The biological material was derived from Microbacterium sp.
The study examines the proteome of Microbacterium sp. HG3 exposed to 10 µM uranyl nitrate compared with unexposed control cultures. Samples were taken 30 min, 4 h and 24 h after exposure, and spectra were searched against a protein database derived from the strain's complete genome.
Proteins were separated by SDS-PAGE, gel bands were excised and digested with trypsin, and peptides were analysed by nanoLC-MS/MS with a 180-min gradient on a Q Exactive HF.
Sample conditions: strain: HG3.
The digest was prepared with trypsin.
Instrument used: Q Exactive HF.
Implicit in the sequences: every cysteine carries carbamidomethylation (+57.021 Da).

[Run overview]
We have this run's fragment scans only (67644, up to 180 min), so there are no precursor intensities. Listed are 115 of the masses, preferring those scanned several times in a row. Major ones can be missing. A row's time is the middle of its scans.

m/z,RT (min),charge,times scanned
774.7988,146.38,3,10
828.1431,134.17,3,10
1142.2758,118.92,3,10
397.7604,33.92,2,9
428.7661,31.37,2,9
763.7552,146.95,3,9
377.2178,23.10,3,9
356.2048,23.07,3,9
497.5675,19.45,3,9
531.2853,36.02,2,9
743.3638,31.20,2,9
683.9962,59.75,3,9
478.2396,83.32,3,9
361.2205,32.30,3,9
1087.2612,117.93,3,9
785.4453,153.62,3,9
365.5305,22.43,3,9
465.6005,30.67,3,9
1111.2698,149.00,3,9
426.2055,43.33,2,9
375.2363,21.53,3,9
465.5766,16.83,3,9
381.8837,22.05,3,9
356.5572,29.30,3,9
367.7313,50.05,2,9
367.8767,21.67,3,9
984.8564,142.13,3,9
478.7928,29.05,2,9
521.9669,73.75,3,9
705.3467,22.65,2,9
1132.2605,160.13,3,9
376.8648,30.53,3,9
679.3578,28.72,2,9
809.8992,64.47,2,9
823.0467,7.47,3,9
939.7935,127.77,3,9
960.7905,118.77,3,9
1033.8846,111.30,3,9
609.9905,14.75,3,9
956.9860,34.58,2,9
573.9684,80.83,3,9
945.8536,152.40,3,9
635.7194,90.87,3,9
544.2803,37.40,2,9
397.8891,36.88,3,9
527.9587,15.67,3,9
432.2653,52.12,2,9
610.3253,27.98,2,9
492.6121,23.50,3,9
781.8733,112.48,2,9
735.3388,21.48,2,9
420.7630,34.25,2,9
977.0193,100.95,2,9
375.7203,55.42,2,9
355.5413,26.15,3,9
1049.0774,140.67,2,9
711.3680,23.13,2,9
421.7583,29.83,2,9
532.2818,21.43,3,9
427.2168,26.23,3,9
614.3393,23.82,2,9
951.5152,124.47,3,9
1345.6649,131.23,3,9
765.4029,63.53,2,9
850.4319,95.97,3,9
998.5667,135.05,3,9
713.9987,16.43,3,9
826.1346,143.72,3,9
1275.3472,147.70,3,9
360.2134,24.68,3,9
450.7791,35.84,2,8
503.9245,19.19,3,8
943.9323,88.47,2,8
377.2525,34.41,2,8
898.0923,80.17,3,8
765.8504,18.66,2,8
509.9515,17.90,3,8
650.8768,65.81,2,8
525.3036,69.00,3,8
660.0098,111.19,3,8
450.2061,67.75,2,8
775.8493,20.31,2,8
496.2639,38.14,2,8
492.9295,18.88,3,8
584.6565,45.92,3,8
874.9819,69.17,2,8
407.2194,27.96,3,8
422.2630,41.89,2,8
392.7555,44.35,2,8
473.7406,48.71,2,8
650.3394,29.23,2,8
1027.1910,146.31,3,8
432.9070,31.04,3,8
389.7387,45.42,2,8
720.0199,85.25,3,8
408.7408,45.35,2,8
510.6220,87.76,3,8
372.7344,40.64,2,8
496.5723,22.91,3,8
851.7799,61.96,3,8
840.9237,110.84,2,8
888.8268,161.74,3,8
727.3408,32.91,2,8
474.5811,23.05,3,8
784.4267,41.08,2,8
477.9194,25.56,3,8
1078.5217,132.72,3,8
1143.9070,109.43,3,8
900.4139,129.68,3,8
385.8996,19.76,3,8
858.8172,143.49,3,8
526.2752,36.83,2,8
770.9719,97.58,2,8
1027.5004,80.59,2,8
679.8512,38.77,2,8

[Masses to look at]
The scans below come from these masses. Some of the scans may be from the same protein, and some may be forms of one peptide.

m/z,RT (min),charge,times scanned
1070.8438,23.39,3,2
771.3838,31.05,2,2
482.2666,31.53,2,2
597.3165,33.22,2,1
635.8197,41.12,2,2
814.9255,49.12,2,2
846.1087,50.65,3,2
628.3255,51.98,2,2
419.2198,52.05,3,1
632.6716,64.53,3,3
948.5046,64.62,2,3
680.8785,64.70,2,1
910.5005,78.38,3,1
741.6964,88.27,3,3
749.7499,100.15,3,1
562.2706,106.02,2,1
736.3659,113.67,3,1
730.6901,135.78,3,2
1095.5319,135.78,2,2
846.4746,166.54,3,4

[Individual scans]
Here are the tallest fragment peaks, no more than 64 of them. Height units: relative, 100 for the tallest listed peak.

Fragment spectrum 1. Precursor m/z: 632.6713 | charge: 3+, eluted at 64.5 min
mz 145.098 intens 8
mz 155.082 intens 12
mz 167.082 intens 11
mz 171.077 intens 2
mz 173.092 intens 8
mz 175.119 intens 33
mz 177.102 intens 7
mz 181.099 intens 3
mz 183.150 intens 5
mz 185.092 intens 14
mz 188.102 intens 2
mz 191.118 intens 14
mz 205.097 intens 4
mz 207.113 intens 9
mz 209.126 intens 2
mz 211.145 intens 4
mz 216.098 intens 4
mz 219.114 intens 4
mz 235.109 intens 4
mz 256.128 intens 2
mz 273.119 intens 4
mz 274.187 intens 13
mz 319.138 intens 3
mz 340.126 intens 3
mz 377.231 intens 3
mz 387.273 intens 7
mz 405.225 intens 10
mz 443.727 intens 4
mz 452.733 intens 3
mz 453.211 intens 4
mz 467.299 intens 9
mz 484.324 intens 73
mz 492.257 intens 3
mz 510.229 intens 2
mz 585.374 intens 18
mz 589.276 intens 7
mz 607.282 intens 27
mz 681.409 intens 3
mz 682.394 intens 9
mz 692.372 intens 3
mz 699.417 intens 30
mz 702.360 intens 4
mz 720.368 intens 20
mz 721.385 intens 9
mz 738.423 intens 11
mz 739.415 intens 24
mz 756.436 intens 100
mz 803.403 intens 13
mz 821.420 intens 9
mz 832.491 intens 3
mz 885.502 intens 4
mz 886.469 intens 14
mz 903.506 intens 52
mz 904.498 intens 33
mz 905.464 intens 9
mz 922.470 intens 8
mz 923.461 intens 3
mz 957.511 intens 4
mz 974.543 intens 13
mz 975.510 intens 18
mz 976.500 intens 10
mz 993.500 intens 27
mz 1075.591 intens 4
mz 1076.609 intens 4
Candidate peptides:
- PGIHSDITTAFGNTPLVR (near certain, 99%)
Identified fragments:
* 175.12 = y1+
* 274.19 = y2+
* 387.27 = y3+
* 484.32 = y4+
* 585.37 = y5+
* 699.42 = y6+
* 756.44 = y7+
* 903.51 = y8+
* 974.54 = y9+
* 1075.59 = y10+
* 155.08 = b2+
* 405.23 = b4+
* 492.26 = b5+
* 607.28 = b6+
* 720.37 = b7+
* 821.42 = b8+
* 922.47 = b9+
* 993.50 = b10+
* 467.30 = y4-NH3+
* 681.41 = y6-H2O+
* 682.39 = y6-NH3+
* 738.42 = y7-H2O+
* 739.42 = y7-NH3+
* 885.50 = y8-H2O+
* 957.51 = y9-NH3+
* 589.28 = b6-H2O+
* 702.36 = b7-H2O+
* 803.40 = b8-H2O+
* 452.73 = b9-H2O++
* 377.23 = a4+
* 692.37 = a7+
* 145.10 = internal TA-CO
* 173.09 = internal TA
* 177.10 = internal FG-CO
* 183.15 = internal PL-CO
* 188.10 = internal NT-CO
* 191.12 = internal AF-CO
* 205.10 = internal FG
* 211.15 = internal PL
* 216.10 = internal NT
* 219.11 = internal AF
* 273.12 = internal GNT
* 319.14 = internal FGN
* 340.13 = internal HSD
* 453.21 = internal IHSD

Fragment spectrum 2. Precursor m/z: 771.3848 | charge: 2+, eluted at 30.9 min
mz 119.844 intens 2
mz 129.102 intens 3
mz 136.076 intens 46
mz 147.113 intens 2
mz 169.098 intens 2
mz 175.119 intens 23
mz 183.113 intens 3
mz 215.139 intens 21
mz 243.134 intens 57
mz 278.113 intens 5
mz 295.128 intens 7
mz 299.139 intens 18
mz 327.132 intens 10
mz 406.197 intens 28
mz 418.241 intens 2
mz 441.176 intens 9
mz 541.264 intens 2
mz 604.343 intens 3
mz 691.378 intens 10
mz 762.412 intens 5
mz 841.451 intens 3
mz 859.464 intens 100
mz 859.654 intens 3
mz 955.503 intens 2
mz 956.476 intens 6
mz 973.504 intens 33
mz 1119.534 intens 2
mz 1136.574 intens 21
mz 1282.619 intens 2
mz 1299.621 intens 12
Candidate peptides:
- LEYYNPASSVKDR (near certain, 99%)
Identified fragments:
* 175.12 = y1+
* 418.24 = y3+
* 604.34 = y5+
* 691.38 = y6+
* 762.41 = y7+
* 859.46 = y8+
* 973.50 = y9+
* 1136.57 = y10+
* 243.13 = b2+
* 406.20 = b3+
* 841.45 = y8-H2O+
* 955.50 = y9-H2O+
* 956.48 = y9-NH3+
* 1282.62 = y11-NH3+
* 215.14 = a2+
* 169.10 = internal PA
* 278.11 = internal YN
* 299.14 = internal YY-CO
* 327.13 = internal YY
* 441.18 = internal YYN
* 136.08 = Y immonium

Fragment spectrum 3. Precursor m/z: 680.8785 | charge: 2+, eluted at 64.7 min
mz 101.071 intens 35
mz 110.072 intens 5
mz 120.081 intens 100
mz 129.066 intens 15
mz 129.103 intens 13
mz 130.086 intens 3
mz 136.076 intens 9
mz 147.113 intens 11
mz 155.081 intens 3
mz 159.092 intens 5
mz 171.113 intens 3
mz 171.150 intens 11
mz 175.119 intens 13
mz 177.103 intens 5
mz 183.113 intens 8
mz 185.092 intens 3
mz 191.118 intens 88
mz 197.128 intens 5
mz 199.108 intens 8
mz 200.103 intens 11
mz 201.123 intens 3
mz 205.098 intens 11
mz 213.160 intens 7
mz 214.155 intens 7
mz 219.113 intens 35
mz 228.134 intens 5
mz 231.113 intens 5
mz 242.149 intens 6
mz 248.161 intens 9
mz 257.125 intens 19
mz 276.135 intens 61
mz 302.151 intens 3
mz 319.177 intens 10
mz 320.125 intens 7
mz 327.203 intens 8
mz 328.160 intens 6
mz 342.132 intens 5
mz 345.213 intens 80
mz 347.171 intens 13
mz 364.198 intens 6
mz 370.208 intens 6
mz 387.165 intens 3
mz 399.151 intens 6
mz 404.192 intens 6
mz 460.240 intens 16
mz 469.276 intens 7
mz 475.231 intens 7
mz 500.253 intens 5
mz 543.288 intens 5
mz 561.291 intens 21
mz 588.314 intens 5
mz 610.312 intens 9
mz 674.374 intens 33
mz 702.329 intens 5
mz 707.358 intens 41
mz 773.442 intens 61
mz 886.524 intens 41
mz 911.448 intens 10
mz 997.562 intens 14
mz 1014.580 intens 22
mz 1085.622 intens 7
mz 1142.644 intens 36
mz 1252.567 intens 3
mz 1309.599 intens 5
Candidate peptides:
- AFGAQIVLTDPTK (near certain, 99%)
Identified fragments:
* 147.11 = y1+
* 248.16 = y2+
* 345.21 = y3+
* 460.24 = y4+
* 561.29 = y5+
* 674.37 = y6+
* 773.44 = y7+
* 886.52 = y8+
* 1014.58 = y9+
* 1085.62 = y10+
* 1142.64 = y11+
* 219.11 = b2+
* 276.14 = b3+
* 347.17 = b4+
* 475.23 = b5+
* 588.31 = b6+
* 129.10 = y1-H2O+
* 130.09 = y1-NH3+
* 327.20 = y3-H2O+
* 997.56 = y9-NH3+
* 191.12 = a2+
* 319.18 = a4+
* 171.11 = internal PT-CO
* 177.10 = internal FG-CO
* 199.11 = internal PT
* 200.10 = internal AQ
* 205.10 = internal FG
* 213.16 = internal IV
* 214.16 = internal QI-CO
* 242.15 = internal QI
* 257.13 = internal GAQ
* 370.21 = internal GAQI
* 404.19 = internal FGAQ
* 101.07 = Q immonium
* 120.08 = F immonium
Probable second peptide in the scan: GAVGFDIAGPEDGFPPSNHR, charge 3, m/z 680.66; its peaks: b2+ 129.07, y1+ 175.12, b3+ 228.13, y6+ 707.36, y8+ 911.45, y11+ 1252.57, y12+ 1309.60

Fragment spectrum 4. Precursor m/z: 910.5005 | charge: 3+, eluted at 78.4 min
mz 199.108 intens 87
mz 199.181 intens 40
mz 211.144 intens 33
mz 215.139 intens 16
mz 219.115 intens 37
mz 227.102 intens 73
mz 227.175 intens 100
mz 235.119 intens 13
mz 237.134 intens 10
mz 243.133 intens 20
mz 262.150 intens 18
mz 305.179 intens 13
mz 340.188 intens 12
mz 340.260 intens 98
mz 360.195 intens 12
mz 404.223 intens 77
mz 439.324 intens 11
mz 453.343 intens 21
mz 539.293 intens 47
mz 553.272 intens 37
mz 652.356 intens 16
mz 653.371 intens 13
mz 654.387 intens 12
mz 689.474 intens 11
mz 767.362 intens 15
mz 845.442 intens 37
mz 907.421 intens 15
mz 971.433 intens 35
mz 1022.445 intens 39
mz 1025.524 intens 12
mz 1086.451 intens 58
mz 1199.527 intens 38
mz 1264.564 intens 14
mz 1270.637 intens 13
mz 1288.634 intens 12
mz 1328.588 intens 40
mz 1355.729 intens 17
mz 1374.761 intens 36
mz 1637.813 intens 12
Candidate peptides:
- ILLIVHGTESPVDVRLPEEIDGATR (very likely, 90%)
Identified fragments:
* 404.22 = y4+
* 1355.73 = y12+
* 227.18 = b2+
* 340.26 = b3+
* 453.34 = b4+
* 689.47 = b6+
* 1374.76 = b13+
* 199.18 = a2+
* 340.19 = internal LPE

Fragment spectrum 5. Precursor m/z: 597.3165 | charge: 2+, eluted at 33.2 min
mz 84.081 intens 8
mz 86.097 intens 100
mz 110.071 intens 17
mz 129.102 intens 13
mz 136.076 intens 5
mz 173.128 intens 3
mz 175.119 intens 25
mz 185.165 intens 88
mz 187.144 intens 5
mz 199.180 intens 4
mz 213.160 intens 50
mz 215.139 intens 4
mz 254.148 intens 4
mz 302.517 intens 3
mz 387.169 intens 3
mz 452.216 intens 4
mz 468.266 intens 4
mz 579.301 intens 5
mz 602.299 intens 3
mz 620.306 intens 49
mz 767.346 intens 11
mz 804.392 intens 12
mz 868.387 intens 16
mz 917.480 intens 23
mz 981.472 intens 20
Candidate peptides:
- VILTM(+15.99)PASMSK (near certain, 99%)
Identified fragments:
* 452.22 = y4+
* 620.31 = y6+
* 767.35 = y7+
* 868.39 = y8+
* 981.47 = y9+
* 213.16 = b2+
* 129.10 = y1-H2O+
* 602.30 = y6-H2O+
* 804.39 = y8-CH4SO+
* 917.48 = y9-CH4SO+
* 185.17 = a2+
* 187.14 = internal LT-CO
* 215.14 = internal LT
* 387.17 = internal PASM
* 84.08 = K-NH3 immonium
* 86.10 = L/I immonium

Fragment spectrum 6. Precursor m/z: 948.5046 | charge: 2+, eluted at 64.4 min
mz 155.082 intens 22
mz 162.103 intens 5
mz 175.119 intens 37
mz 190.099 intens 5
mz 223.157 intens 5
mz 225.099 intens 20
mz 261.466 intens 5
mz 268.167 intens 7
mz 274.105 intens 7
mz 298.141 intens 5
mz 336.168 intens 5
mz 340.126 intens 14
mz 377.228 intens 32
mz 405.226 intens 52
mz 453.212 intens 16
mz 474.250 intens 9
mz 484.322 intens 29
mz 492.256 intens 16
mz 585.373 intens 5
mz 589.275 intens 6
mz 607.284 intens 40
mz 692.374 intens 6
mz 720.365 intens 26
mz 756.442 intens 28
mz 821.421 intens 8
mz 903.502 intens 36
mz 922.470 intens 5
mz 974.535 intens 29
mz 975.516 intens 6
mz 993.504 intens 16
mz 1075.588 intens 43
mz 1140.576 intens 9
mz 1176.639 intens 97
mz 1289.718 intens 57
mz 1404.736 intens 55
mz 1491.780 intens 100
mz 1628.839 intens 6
Same neutral mass as scan 1, in a different charge state and at about the same time. Recurring here: scan 1's b10+, y1+, y4+, y5+, y7+, y8+, y9+ and y10+.
Candidate peptides:
- PGIHSDITTAFGNTPLVR (near certain, 99%)
Identified fragments:
* 175.12 = y1+
* 484.32 = y4+
* 585.37 = y5+
* 756.44 = y7+
* 903.50 = y8+
* 974.54 = y9+
* 1075.59 = y10+
* 1176.64 = y11+
* 1289.72 = y12+
* 1404.74 = y13+
* 1491.78 = y14+
* 1628.84 = y15+
* 155.08 = b2+
* 268.17 = b3+
* 405.23 = b4+
* 492.26 = b5+
* 607.28 = b6+
* 720.37 = b7+
* 821.42 = b8+
* 922.47 = b9+
* 993.50 = b10+
* 1140.58 = b11+
* 474.25 = b5-H2O+
* 589.28 = b6-H2O+
* 377.23 = a4+
* 692.37 = a7+
* 225.10 = internal HS
* 340.13 = internal HSD
* 453.21 = internal IHSD

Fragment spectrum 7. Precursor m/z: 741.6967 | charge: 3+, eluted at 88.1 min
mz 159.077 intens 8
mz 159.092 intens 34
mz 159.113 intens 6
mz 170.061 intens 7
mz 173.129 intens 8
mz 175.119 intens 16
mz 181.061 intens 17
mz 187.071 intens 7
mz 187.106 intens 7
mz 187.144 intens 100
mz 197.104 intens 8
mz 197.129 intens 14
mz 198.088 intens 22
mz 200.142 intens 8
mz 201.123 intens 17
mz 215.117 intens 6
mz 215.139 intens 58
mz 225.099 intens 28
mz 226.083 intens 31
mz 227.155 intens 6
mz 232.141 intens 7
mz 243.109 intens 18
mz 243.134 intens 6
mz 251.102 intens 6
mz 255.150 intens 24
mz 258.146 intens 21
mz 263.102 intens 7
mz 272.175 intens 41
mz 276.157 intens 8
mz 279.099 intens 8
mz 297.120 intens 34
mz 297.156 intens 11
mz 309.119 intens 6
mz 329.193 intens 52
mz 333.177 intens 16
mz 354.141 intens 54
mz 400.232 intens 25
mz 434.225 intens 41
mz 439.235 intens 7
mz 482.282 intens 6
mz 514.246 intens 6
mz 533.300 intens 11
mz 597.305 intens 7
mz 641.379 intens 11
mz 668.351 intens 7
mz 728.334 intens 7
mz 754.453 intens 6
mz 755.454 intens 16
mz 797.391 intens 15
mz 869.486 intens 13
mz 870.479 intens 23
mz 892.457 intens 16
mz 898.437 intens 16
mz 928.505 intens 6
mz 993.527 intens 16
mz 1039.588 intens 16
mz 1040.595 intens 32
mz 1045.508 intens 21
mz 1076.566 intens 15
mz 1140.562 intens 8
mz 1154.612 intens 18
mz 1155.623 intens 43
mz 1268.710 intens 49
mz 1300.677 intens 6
Candidate peptides:
- QNAGIFDISHM(+15.99)AEFLVTGEK (very likely, 90%)
Identified fragments:
* 276.16 = y2+
* 333.18 = y3+
* 434.23 = y4+
* 993.53 = y9+
* 1140.56 = y10+
* 243.11 = b2+
* 258.15 = y2-H2O+
* 1076.57 = y10-CH4SO+
* 225.10 = b2-H2O+
* 226.08 = b2-NH3+
* 297.12 = b3-NH3+
* 354.14 = b4-NH3+
* 728.33 = b7-H2O+
* 215.12 = a2+

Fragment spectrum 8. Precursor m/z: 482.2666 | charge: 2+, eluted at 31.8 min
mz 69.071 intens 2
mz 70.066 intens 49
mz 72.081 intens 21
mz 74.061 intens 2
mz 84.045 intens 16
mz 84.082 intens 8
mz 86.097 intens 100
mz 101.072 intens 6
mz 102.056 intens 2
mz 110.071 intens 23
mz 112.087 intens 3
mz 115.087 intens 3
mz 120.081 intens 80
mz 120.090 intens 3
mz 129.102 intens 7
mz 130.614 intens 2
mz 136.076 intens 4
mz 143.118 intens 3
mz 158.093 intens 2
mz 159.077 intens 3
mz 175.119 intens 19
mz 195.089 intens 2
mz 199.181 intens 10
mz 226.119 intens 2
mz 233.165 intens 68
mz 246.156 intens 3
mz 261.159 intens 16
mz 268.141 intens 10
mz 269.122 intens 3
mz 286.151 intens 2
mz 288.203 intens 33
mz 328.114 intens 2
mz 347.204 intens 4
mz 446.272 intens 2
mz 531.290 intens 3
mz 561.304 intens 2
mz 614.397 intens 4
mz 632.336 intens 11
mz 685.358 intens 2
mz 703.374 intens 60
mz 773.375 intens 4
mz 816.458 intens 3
Candidate peptides:
- FIATQDIR (near certain, 99%)
Identified fragments:
* 175.12 = y1+
* 288.20 = y2+
* 531.29 = y4+
* 632.34 = y5+
* 703.37 = y6+
* 816.46 = y7+
* 261.16 = b2+
* 561.30 = b5+
* 158.09 = y1-NH3+
* 685.36 = y6-H2O+
* 233.17 = a2+
* 74.06 = T immonium
* 84.05 = Q-NH3 immonium
* 86.10 = L/I immonium
* 101.07 = Q immonium
* 112.09 = R-NH3 immonium
* 120.08 = F immonium

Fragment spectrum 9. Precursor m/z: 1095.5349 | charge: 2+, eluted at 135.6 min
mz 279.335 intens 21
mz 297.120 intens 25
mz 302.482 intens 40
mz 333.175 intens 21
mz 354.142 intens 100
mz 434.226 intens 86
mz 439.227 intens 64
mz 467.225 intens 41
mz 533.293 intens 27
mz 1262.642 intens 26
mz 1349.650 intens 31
Candidate peptides:
- (-17.03)-QNAGIFDISHMAEFLVTGEK (very likely, 90%)
Identified fragments:
* 333.18 = y3+
* 434.23 = y4+
* 533.29 = y5+
* 297.12 = b3+
* 354.14 = b4+
* 467.23 = b5+
* 439.23 = a5+

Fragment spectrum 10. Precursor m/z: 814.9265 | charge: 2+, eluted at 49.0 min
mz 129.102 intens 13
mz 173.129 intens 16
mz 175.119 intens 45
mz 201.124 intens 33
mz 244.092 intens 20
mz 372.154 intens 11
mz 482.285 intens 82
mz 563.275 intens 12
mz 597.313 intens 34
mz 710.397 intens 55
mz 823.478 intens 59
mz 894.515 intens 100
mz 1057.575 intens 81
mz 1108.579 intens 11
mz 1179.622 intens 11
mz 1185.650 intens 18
Candidate peptides:
- VTDQQYAILDGHLR (near certain, 99%)
Identified fragments:
* 175.12 = y1+
* 482.29 = y4+
* 597.31 = y5+
* 710.40 = y6+
* 823.48 = y7+
* 894.52 = y8+
* 1057.58 = y9+
* 1185.65 = y10+
* 201.12 = b2+
* 173.13 = a2+
* 244.09 = internal DQ
* 372.15 = internal DQQ

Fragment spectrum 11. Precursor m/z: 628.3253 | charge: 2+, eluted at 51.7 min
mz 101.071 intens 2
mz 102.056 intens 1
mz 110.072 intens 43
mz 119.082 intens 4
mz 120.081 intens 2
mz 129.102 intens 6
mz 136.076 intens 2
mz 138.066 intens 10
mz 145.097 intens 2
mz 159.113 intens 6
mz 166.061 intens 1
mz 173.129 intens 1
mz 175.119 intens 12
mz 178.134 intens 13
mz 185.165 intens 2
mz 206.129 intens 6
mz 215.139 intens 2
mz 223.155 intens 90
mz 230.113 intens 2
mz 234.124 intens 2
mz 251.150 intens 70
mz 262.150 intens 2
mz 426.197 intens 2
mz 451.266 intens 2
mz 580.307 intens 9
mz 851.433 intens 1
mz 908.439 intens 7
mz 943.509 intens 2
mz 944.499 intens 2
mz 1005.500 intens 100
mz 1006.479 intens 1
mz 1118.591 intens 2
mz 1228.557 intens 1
Candidate peptides:
- HLPGGVDEYLR (near certain, 99%)
Identified fragments:
* 175.12 = y1+
* 451.27 = y3+
* 580.31 = y4+
* 851.43 = y7+
* 908.44 = y8+
* 1005.50 = y9+
* 1118.59 = y10+
* 251.15 = b2+
* 223.16 = a2+
* 426.20 = internal PGGVD
* 102.06 = E immonium
* 110.07 = H immonium
* 136.08 = Y immonium

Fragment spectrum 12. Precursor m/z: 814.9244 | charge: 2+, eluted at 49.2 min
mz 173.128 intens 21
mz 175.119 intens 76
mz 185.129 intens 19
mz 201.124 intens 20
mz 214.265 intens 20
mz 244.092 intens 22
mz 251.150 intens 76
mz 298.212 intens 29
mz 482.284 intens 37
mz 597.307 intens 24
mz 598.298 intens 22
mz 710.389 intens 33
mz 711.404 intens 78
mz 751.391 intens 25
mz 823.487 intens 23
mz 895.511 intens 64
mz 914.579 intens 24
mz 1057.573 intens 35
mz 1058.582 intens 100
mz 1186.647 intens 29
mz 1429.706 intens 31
Same precursor as scan 10 and at about the same time. Recurring here: that scan's b2+, y1+, y4+, y5+, y6+, y7+ and y9+.
Candidate peptides:
- VTDQQYAILDGHLR (near certain, 99%)
Identified fragments:
* 175.12 = y1+
* 482.28 = y4+
* 597.31 = y5+
* 710.39 = y6+
* 823.49 = y7+
* 1057.57 = y9+
* 201.12 = b2+
* 173.13 = a2+
* 298.21 = internal AIL

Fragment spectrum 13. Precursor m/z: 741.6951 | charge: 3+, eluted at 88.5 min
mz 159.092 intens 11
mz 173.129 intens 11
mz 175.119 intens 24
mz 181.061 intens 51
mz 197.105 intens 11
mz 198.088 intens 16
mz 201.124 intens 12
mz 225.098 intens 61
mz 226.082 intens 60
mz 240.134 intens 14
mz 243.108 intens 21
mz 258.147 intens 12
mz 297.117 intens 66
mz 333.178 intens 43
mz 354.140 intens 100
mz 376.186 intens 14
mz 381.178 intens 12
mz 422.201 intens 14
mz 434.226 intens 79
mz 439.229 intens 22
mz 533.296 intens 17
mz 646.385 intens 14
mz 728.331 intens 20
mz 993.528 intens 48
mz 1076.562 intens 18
The same precursor as scan 7 and at about the same time. The peaks in common include that scan's b2+, y3+, y4+ and y9+.
Candidate peptides:
- QNAGIFDISHM(+15.99)AEFLVTGEK (very likely, 90%)
Identified fragments:
* 333.18 = y3+
* 434.23 = y4+
* 533.30 = y5+
* 646.39 = y6+
* 993.53 = y9+
* 243.11 = b2+
* 258.15 = y2-H2O+
* 1076.56 = y10-CH4SO+
* 225.10 = b2-H2O+
* 226.08 = b2-NH3+
* 297.12 = b3-NH3+
* 354.14 = b4-NH3+
* 173.13 = internal IS-CO
* 201.12 = internal IS
* 376.19 = internal IFD

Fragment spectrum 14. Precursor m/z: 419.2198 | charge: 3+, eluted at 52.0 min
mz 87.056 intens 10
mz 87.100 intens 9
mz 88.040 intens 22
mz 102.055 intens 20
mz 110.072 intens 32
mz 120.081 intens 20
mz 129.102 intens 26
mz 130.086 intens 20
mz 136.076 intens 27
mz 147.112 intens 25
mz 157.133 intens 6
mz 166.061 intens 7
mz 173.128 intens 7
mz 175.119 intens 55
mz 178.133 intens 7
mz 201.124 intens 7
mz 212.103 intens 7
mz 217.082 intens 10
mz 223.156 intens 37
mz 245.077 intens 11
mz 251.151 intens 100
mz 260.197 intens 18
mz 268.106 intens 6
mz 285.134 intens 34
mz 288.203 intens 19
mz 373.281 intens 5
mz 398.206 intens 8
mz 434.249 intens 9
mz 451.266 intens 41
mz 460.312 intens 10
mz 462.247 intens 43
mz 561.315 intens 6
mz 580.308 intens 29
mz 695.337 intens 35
Same neutral mass as scan 11, in a different charge state and at about the same time. The peaks in common include scan 11's b2+, y1+, y3+ and y4+.
Candidate peptides:
- HLPGGVDEYLR (near certain, 99%)
Identified fragments:
* 175.12 = y1+
* 288.20 = y2+
* 451.27 = y3+
* 580.31 = y4+
* 695.34 = y5+
* 251.15 = b2+
* 462.25 = b5+
* 561.32 = b6+
* 223.16 = a2+
* 434.25 = a5+
* 212.10 = internal PGG
* 217.08 = internal DE-CO
* 245.08 = internal DE
* 88.04 = D immonium
* 102.06 = E immonium
* 110.07 = H immonium
* 136.08 = Y immonium

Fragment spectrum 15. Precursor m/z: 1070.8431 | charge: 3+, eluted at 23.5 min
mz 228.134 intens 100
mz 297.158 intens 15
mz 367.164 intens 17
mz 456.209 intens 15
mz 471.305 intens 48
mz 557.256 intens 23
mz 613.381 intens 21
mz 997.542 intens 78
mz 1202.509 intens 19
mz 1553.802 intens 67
Candidate peptides:
- NLSETQNEQSAPASEAPATSAEPTGEAAPARK (toss-up, 60%)
Identified fragments:
* 471.31 = y4+
* 613.38 = y6+
* 997.54 = y10+
* 1553.80 = y16+
* 228.13 = b2+
* 1202.51 = b11+
* 297.16 = b3-H2O+
* 456.21 = internal PASEA
* 557.26 = internal PATSAE

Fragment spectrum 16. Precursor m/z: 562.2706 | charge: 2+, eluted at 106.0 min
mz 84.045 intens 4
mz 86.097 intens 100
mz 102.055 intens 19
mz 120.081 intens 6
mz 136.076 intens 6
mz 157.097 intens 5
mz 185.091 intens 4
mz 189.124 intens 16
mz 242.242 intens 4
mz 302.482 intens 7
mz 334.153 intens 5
Candidate peptides:
- WFELTEEIG (toss-up, 45%)
Identified fragments:
* 189.12 = y2+
* 334.15 = b2+
* 84.05 = E-H2O immonium
* 86.10 = L/I immonium
* 102.06 = E immonium
* 120.08 = F immonium

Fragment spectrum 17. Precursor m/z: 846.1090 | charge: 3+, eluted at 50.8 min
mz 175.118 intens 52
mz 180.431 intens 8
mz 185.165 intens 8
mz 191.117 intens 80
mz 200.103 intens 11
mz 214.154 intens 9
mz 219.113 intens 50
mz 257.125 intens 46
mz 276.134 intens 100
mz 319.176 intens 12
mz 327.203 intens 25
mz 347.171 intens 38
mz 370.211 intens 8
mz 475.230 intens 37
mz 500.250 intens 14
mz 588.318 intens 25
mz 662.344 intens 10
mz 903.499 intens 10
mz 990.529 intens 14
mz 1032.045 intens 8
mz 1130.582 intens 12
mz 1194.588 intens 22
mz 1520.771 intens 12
Compared with scan 3, the neutral mass is about 1175.56 Da heavier. The peaks in common include scan 3's b2+, b3+, b4+, b5+ and b6+. Moved by the same mass: scan 3's y3+ to 1520.77 (y14+ here).
Candidate peptides:
- AFGAQIVLTDPTKGM(+15.99)SGAIEETKR (very likely, 90%)
Identified fragments:
* 175.12 = y1+
* 662.34 = y5+
* 903.50 = y8+
* 990.53 = y9+
* 1194.59 = y11+
* 1520.77 = y14+
* 219.11 = b2+
* 276.13 = b3+
* 347.17 = b4+
* 475.23 = b5+
* 588.32 = b6+
* 1130.58 = y11-CH4SO+
* 191.12 = a2+
* 319.18 = a4+
* 200.10 = internal AQ
* 257.13 = internal GAQ
* 327.20 = internal PTK
* 370.21 = internal GAQI

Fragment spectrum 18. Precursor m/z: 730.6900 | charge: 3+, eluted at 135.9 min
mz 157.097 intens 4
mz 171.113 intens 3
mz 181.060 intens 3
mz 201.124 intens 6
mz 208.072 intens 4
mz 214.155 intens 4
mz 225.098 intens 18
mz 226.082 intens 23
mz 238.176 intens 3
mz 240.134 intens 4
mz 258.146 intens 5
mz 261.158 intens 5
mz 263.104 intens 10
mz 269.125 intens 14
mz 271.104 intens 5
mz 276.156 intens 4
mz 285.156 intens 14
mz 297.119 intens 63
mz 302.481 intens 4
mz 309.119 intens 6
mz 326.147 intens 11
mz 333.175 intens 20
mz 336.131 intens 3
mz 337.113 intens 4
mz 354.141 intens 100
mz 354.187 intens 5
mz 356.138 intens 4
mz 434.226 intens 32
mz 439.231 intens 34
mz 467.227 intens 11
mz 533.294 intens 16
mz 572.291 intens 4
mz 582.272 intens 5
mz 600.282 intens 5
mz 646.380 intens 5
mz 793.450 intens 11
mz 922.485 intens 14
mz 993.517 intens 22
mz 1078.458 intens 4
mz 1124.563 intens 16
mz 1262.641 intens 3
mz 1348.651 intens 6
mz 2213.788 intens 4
Same neutral mass as scan 9, in a different charge state and at about the same time. The peaks in common include scan 9's b3+, b4+, b5+, y3+, y4+ and y5+.
Candidate peptides:
- (-17.03)-QNAGIFDISHMAEFLVTGEK (near certain, 99%)
Identified fragments:
* 276.16 = y2+
* 333.18 = y3+
* 434.23 = y4+
* 533.29 = y5+
* 646.38 = y6+
* 793.45 = y7+
* 922.49 = y8+
* 993.52 = y9+
* 1124.56 = y10+
* 1348.65 = y12+
* 226.08 = b2+
* 297.12 = b3+
* 354.14 = b4+
* 467.23 = b5+
* 258.15 = y2-H2O+
* 208.07 = b2-H2O+
* 336.13 = b4-H2O+
* 337.11 = b4-NH3+
* 269.13 = a3+
* 326.15 = a4+
* 439.23 = a5+
* 171.11 = internal GI
* 201.12 = internal IS
* 225.10 = internal SH
* 261.16 = internal IF
* 263.10 = internal FD
* 356.14 = internal SHM

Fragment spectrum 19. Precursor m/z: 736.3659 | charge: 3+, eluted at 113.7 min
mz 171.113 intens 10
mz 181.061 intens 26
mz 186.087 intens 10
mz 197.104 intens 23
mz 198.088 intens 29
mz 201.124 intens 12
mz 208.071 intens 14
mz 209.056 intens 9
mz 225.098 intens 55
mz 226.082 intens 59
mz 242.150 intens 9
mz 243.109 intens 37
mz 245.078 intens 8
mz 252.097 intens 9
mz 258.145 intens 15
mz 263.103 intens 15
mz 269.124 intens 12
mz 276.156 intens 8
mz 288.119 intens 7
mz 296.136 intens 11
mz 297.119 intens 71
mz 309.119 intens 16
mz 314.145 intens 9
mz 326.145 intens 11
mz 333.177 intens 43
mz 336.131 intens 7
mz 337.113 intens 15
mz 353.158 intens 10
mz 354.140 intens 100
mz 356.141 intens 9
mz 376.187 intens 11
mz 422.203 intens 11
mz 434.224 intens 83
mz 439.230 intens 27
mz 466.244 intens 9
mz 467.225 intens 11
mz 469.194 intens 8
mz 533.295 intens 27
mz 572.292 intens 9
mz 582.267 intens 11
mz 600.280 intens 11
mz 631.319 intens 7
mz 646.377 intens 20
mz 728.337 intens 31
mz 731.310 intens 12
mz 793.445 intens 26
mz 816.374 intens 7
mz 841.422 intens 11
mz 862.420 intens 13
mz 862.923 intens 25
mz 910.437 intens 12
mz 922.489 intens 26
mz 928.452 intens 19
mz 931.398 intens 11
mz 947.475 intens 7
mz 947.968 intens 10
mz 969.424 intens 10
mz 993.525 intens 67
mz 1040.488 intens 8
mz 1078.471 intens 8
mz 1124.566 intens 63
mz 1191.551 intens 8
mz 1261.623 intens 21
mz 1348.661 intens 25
Against scan 13, this peptide measures about 15.99 Da lighter. The peaks in common include that scan's b2+, y3+, y4+, y5+, y6+ and y9+.
Candidate peptides:
- QNAGIFDISHMAEFLVTGEK (near certain, 99%)
Identified fragments:
* 276.16 = y2+
* 333.18 = y3+
* 434.22 = y4+
* 533.30 = y5+
* 646.38 = y6+
* 793.45 = y7+
* 922.49 = y8+
* 993.53 = y9+
* 1124.57 = y10+
* 1261.62 = y11+
* 1348.66 = y12+
* 862.42 = y15++
* 947.48 = y17++
* 243.11 = b2+
* 314.15 = b3+
* 631.32 = b6+
* 258.15 = y2-H2O+
* 225.10 = b2-H2O+
* 226.08 = b2-NH3+
* 296.14 = b3-H2O+
* 297.12 = b3-NH3+
* 353.16 = b4-H2O+
* 354.14 = b4-NH3+
* 466.24 = b5-H2O+
* 467.23 = b5-NH3+
* 728.34 = b7-H2O+
* 841.42 = b8-H2O+
* 928.45 = b9-H2O+
* 171.11 = internal GI
* 186.09 = internal NA
* 201.12 = internal IS
* 242.15 = internal AGI
* 263.10 = internal FD
* 288.12 = internal TGE
* 356.14 = internal SHM
* 376.19 = internal IFD
* 862.92 = y15++ isotope

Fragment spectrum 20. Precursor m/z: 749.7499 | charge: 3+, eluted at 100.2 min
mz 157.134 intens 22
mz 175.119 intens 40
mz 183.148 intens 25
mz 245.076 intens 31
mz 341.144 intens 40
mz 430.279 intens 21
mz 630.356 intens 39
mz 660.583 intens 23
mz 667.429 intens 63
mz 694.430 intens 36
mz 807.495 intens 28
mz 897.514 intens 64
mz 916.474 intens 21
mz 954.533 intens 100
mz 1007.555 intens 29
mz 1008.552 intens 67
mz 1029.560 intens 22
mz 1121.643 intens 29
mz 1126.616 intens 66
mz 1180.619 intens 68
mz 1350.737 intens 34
Candidate peptides:
- ERVLPVLEDELGPGIAEALAR (very likely, 90%)
Identified fragments:
* 175.12 = y1+
* 430.28 = y4+
* 630.36 = y6+
* 897.51 = y9+
* 954.53 = y10+
* 694.43 = b6+
* 807.50 = b7+
* 1180.62 = b10+
* 1350.74 = b12+
* 245.08 = internal ED

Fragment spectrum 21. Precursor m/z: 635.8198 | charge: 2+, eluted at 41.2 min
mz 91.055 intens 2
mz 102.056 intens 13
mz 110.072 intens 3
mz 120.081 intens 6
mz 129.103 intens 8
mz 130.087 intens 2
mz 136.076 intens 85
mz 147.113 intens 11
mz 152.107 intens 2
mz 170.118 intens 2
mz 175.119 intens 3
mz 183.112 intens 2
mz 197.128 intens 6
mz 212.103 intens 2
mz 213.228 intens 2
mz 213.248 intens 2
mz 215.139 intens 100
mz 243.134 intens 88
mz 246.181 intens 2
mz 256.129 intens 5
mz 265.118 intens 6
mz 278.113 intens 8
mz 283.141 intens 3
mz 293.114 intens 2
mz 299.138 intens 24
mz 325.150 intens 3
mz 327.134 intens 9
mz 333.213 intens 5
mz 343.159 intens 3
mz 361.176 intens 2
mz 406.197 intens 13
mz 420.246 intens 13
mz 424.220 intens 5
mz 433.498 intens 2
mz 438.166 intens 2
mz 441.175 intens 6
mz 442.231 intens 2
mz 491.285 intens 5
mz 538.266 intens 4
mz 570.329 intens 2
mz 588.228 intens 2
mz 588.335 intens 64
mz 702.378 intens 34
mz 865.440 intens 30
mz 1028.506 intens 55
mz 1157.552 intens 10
Relative to scan 2, the neutral mass is about 271.13 Da lighter. The peaks in common include that scan's b2+ and b3+. Shifted by that mass: scan 2's y3+ to 147.11 (y1+ here), y5+ to 333.21 (y3+ here), y6+ to 420.25 (y4+ here), y7+ to 491.29 (y5+ here), y8+ to 588.34 (y6+ here).
Candidate peptides:
- LEYYNPASSVK (near certain, 99%)
Identified fragments:
* 147.11 = y1+
* 246.18 = y2+
* 333.21 = y3+
* 420.25 = y4+
* 491.29 = y5+
* 588.34 = y6+
* 702.38 = y7+
* 865.44 = y8+
* 1028.51 = y9+
* 1157.55 = y10+
* 243.13 = b2+
* 406.20 = b3+
* 129.10 = y1-H2O+
* 130.09 = y1-NH3+
* 570.33 = y6-H2O+
* 424.22 = y8-H2O++
* 215.14 = a2+
* 212.10 = internal NP
* 256.13 = internal PAS
* 265.12 = internal EY-CO
* 278.11 = internal YN
* 283.14 = internal NPA
* 293.11 = internal EY
* 299.14 = internal YY-CO
* 327.13 = internal YY
* 343.16 = internal PASS
* 441.18 = internal YYN
* 442.23 = internal PASSV
* 102.06 = E immonium
* 136.08 = Y immonium

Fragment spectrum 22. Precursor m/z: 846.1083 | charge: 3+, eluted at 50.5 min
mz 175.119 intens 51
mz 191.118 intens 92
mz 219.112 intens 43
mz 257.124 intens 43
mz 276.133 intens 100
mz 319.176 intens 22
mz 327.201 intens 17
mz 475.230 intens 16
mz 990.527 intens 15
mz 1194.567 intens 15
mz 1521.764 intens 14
The same precursor as scan 17 and at about the same time. The peaks in common include that scan's b2+, b3+, b5+, y1+, y9+ and y11+.
Candidate peptides:
- AFGAQIVLTDPTKGM(+15.99)SGAIEETKR (very likely, 90%)
Identified fragments:
* 175.12 = y1+
* 990.53 = y9+
* 1194.57 = y11+
* 219.11 = b2+
* 276.13 = b3+
* 475.23 = b5+
* 191.12 = a2+
* 257.12 = internal GAQ
* 327.20 = internal PTK

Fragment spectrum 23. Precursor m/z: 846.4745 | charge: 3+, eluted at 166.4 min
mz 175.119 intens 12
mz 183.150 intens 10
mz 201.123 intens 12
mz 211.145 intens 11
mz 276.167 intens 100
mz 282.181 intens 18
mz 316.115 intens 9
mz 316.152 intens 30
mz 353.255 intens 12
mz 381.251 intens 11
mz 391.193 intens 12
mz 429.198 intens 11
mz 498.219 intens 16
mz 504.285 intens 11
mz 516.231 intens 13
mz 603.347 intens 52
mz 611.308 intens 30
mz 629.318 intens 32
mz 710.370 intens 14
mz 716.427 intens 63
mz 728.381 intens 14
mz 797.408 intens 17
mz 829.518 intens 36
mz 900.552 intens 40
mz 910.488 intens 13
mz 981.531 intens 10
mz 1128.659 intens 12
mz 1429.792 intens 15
Candidate peptides:
- SLDAELVPLAVAETDLAILVIDTR (near certain, 99%)
Identified fragments:
* 175.12 = y1+
* 276.17 = y2+
* 391.19 = y3+
* 603.35 = y5+
* 716.43 = y6+
* 829.52 = y7+
* 900.55 = y8+
* 1128.66 = y10+
* 1429.79 = y13+
* 201.12 = b2+
* 316.15 = b3+
* 516.23 = b5+
* 629.32 = b6+
* 728.38 = b7+
* 498.22 = b5-H2O+
* 611.31 = b6-H2O+
* 710.37 = b7-H2O+
* 183.15 = internal PL-CO
* 211.15 = internal PL
* 282.18 = internal PLA
* 316.12 = internal DAE
* 381.25 = internal VPLA
* 429.20 = internal LDAE

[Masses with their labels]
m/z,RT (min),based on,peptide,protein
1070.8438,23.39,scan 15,NLSETQNEQSAPASEAPATSAEPTGEAAPARK (uncertain),-
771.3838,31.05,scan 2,LEYYNPASSVKDR,cysK
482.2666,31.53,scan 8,FIATQDIR,CDP-glycerol glycerophosphotransferase family protein (A0ACD4B2J5)
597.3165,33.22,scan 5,VILTM(+15.99)PASMSK,cysK
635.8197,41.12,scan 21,LEYYNPASSVK,cysK
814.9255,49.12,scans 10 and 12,VTDQQYAILDGHLR,ABC-F family ATP-binding cassette domain-containing protein (A0AAJ5VD99)
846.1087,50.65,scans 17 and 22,AFGAQIVLTDPTKGM(+15.99)SGAIEETKR,cysK
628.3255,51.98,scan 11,HLPGGVDEYLR,ABC-F family ATP-binding cassette domain-containing protein (A0AAJ5VD99)
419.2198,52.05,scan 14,HLPGGVDEYLR,ABC-F family ATP-binding cassette domain-containing protein (A0AAJ5VD99)
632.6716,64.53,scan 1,PGIHSDITTAFGNTPLVR,cysK
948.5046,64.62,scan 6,PGIHSDITTAFGNTPLVR,cysK
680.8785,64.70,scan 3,AFGAQIVLTDPTK,cysK
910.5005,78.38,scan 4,ILLIVHGTESPVDVRLPEEIDGATR,-
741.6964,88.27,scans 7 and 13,QNAGIFDISHM(+15.99)AEFLVTGEK,-
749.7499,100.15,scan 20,ERVLPVLEDELGPGIAEALAR,-
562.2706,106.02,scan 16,WFELTEEIG (only a guess),"ABC-F family ATP-binding cassette domain-containing protein (A0AAJ5VD99), if the peptide is right"
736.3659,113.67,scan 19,QNAGIFDISHMAEFLVTGEK,-
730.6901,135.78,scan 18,(-17.03)-QNAGIFDISHMAEFLVTGEK,-
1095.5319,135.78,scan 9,(-17.03)-QNAGIFDISHMAEFLVTGEK,-
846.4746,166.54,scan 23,SLDAELVPLAVAETDLAILVIDTR,-

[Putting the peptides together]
- Scans 1, 2, 3, 5, 6, 17, 21 and 22: 6 peptides of Cysteine synthase (cysK, A0AAJ5SL78, Microbacterium maritypicum). These scans cover residues 2-19, 35-47, 91-101 and 109-132 of its 312 residues.
- Scans 10, 11, 12 and 14: 2 peptides of ABC-F family ATP-binding cassette domain-containing protein (PWF71_05240, A0AAJ5VD99, Microbacterium maritypicum). These scans cover residues 481-505 of its 607 residues. Scan 16 may belong here too.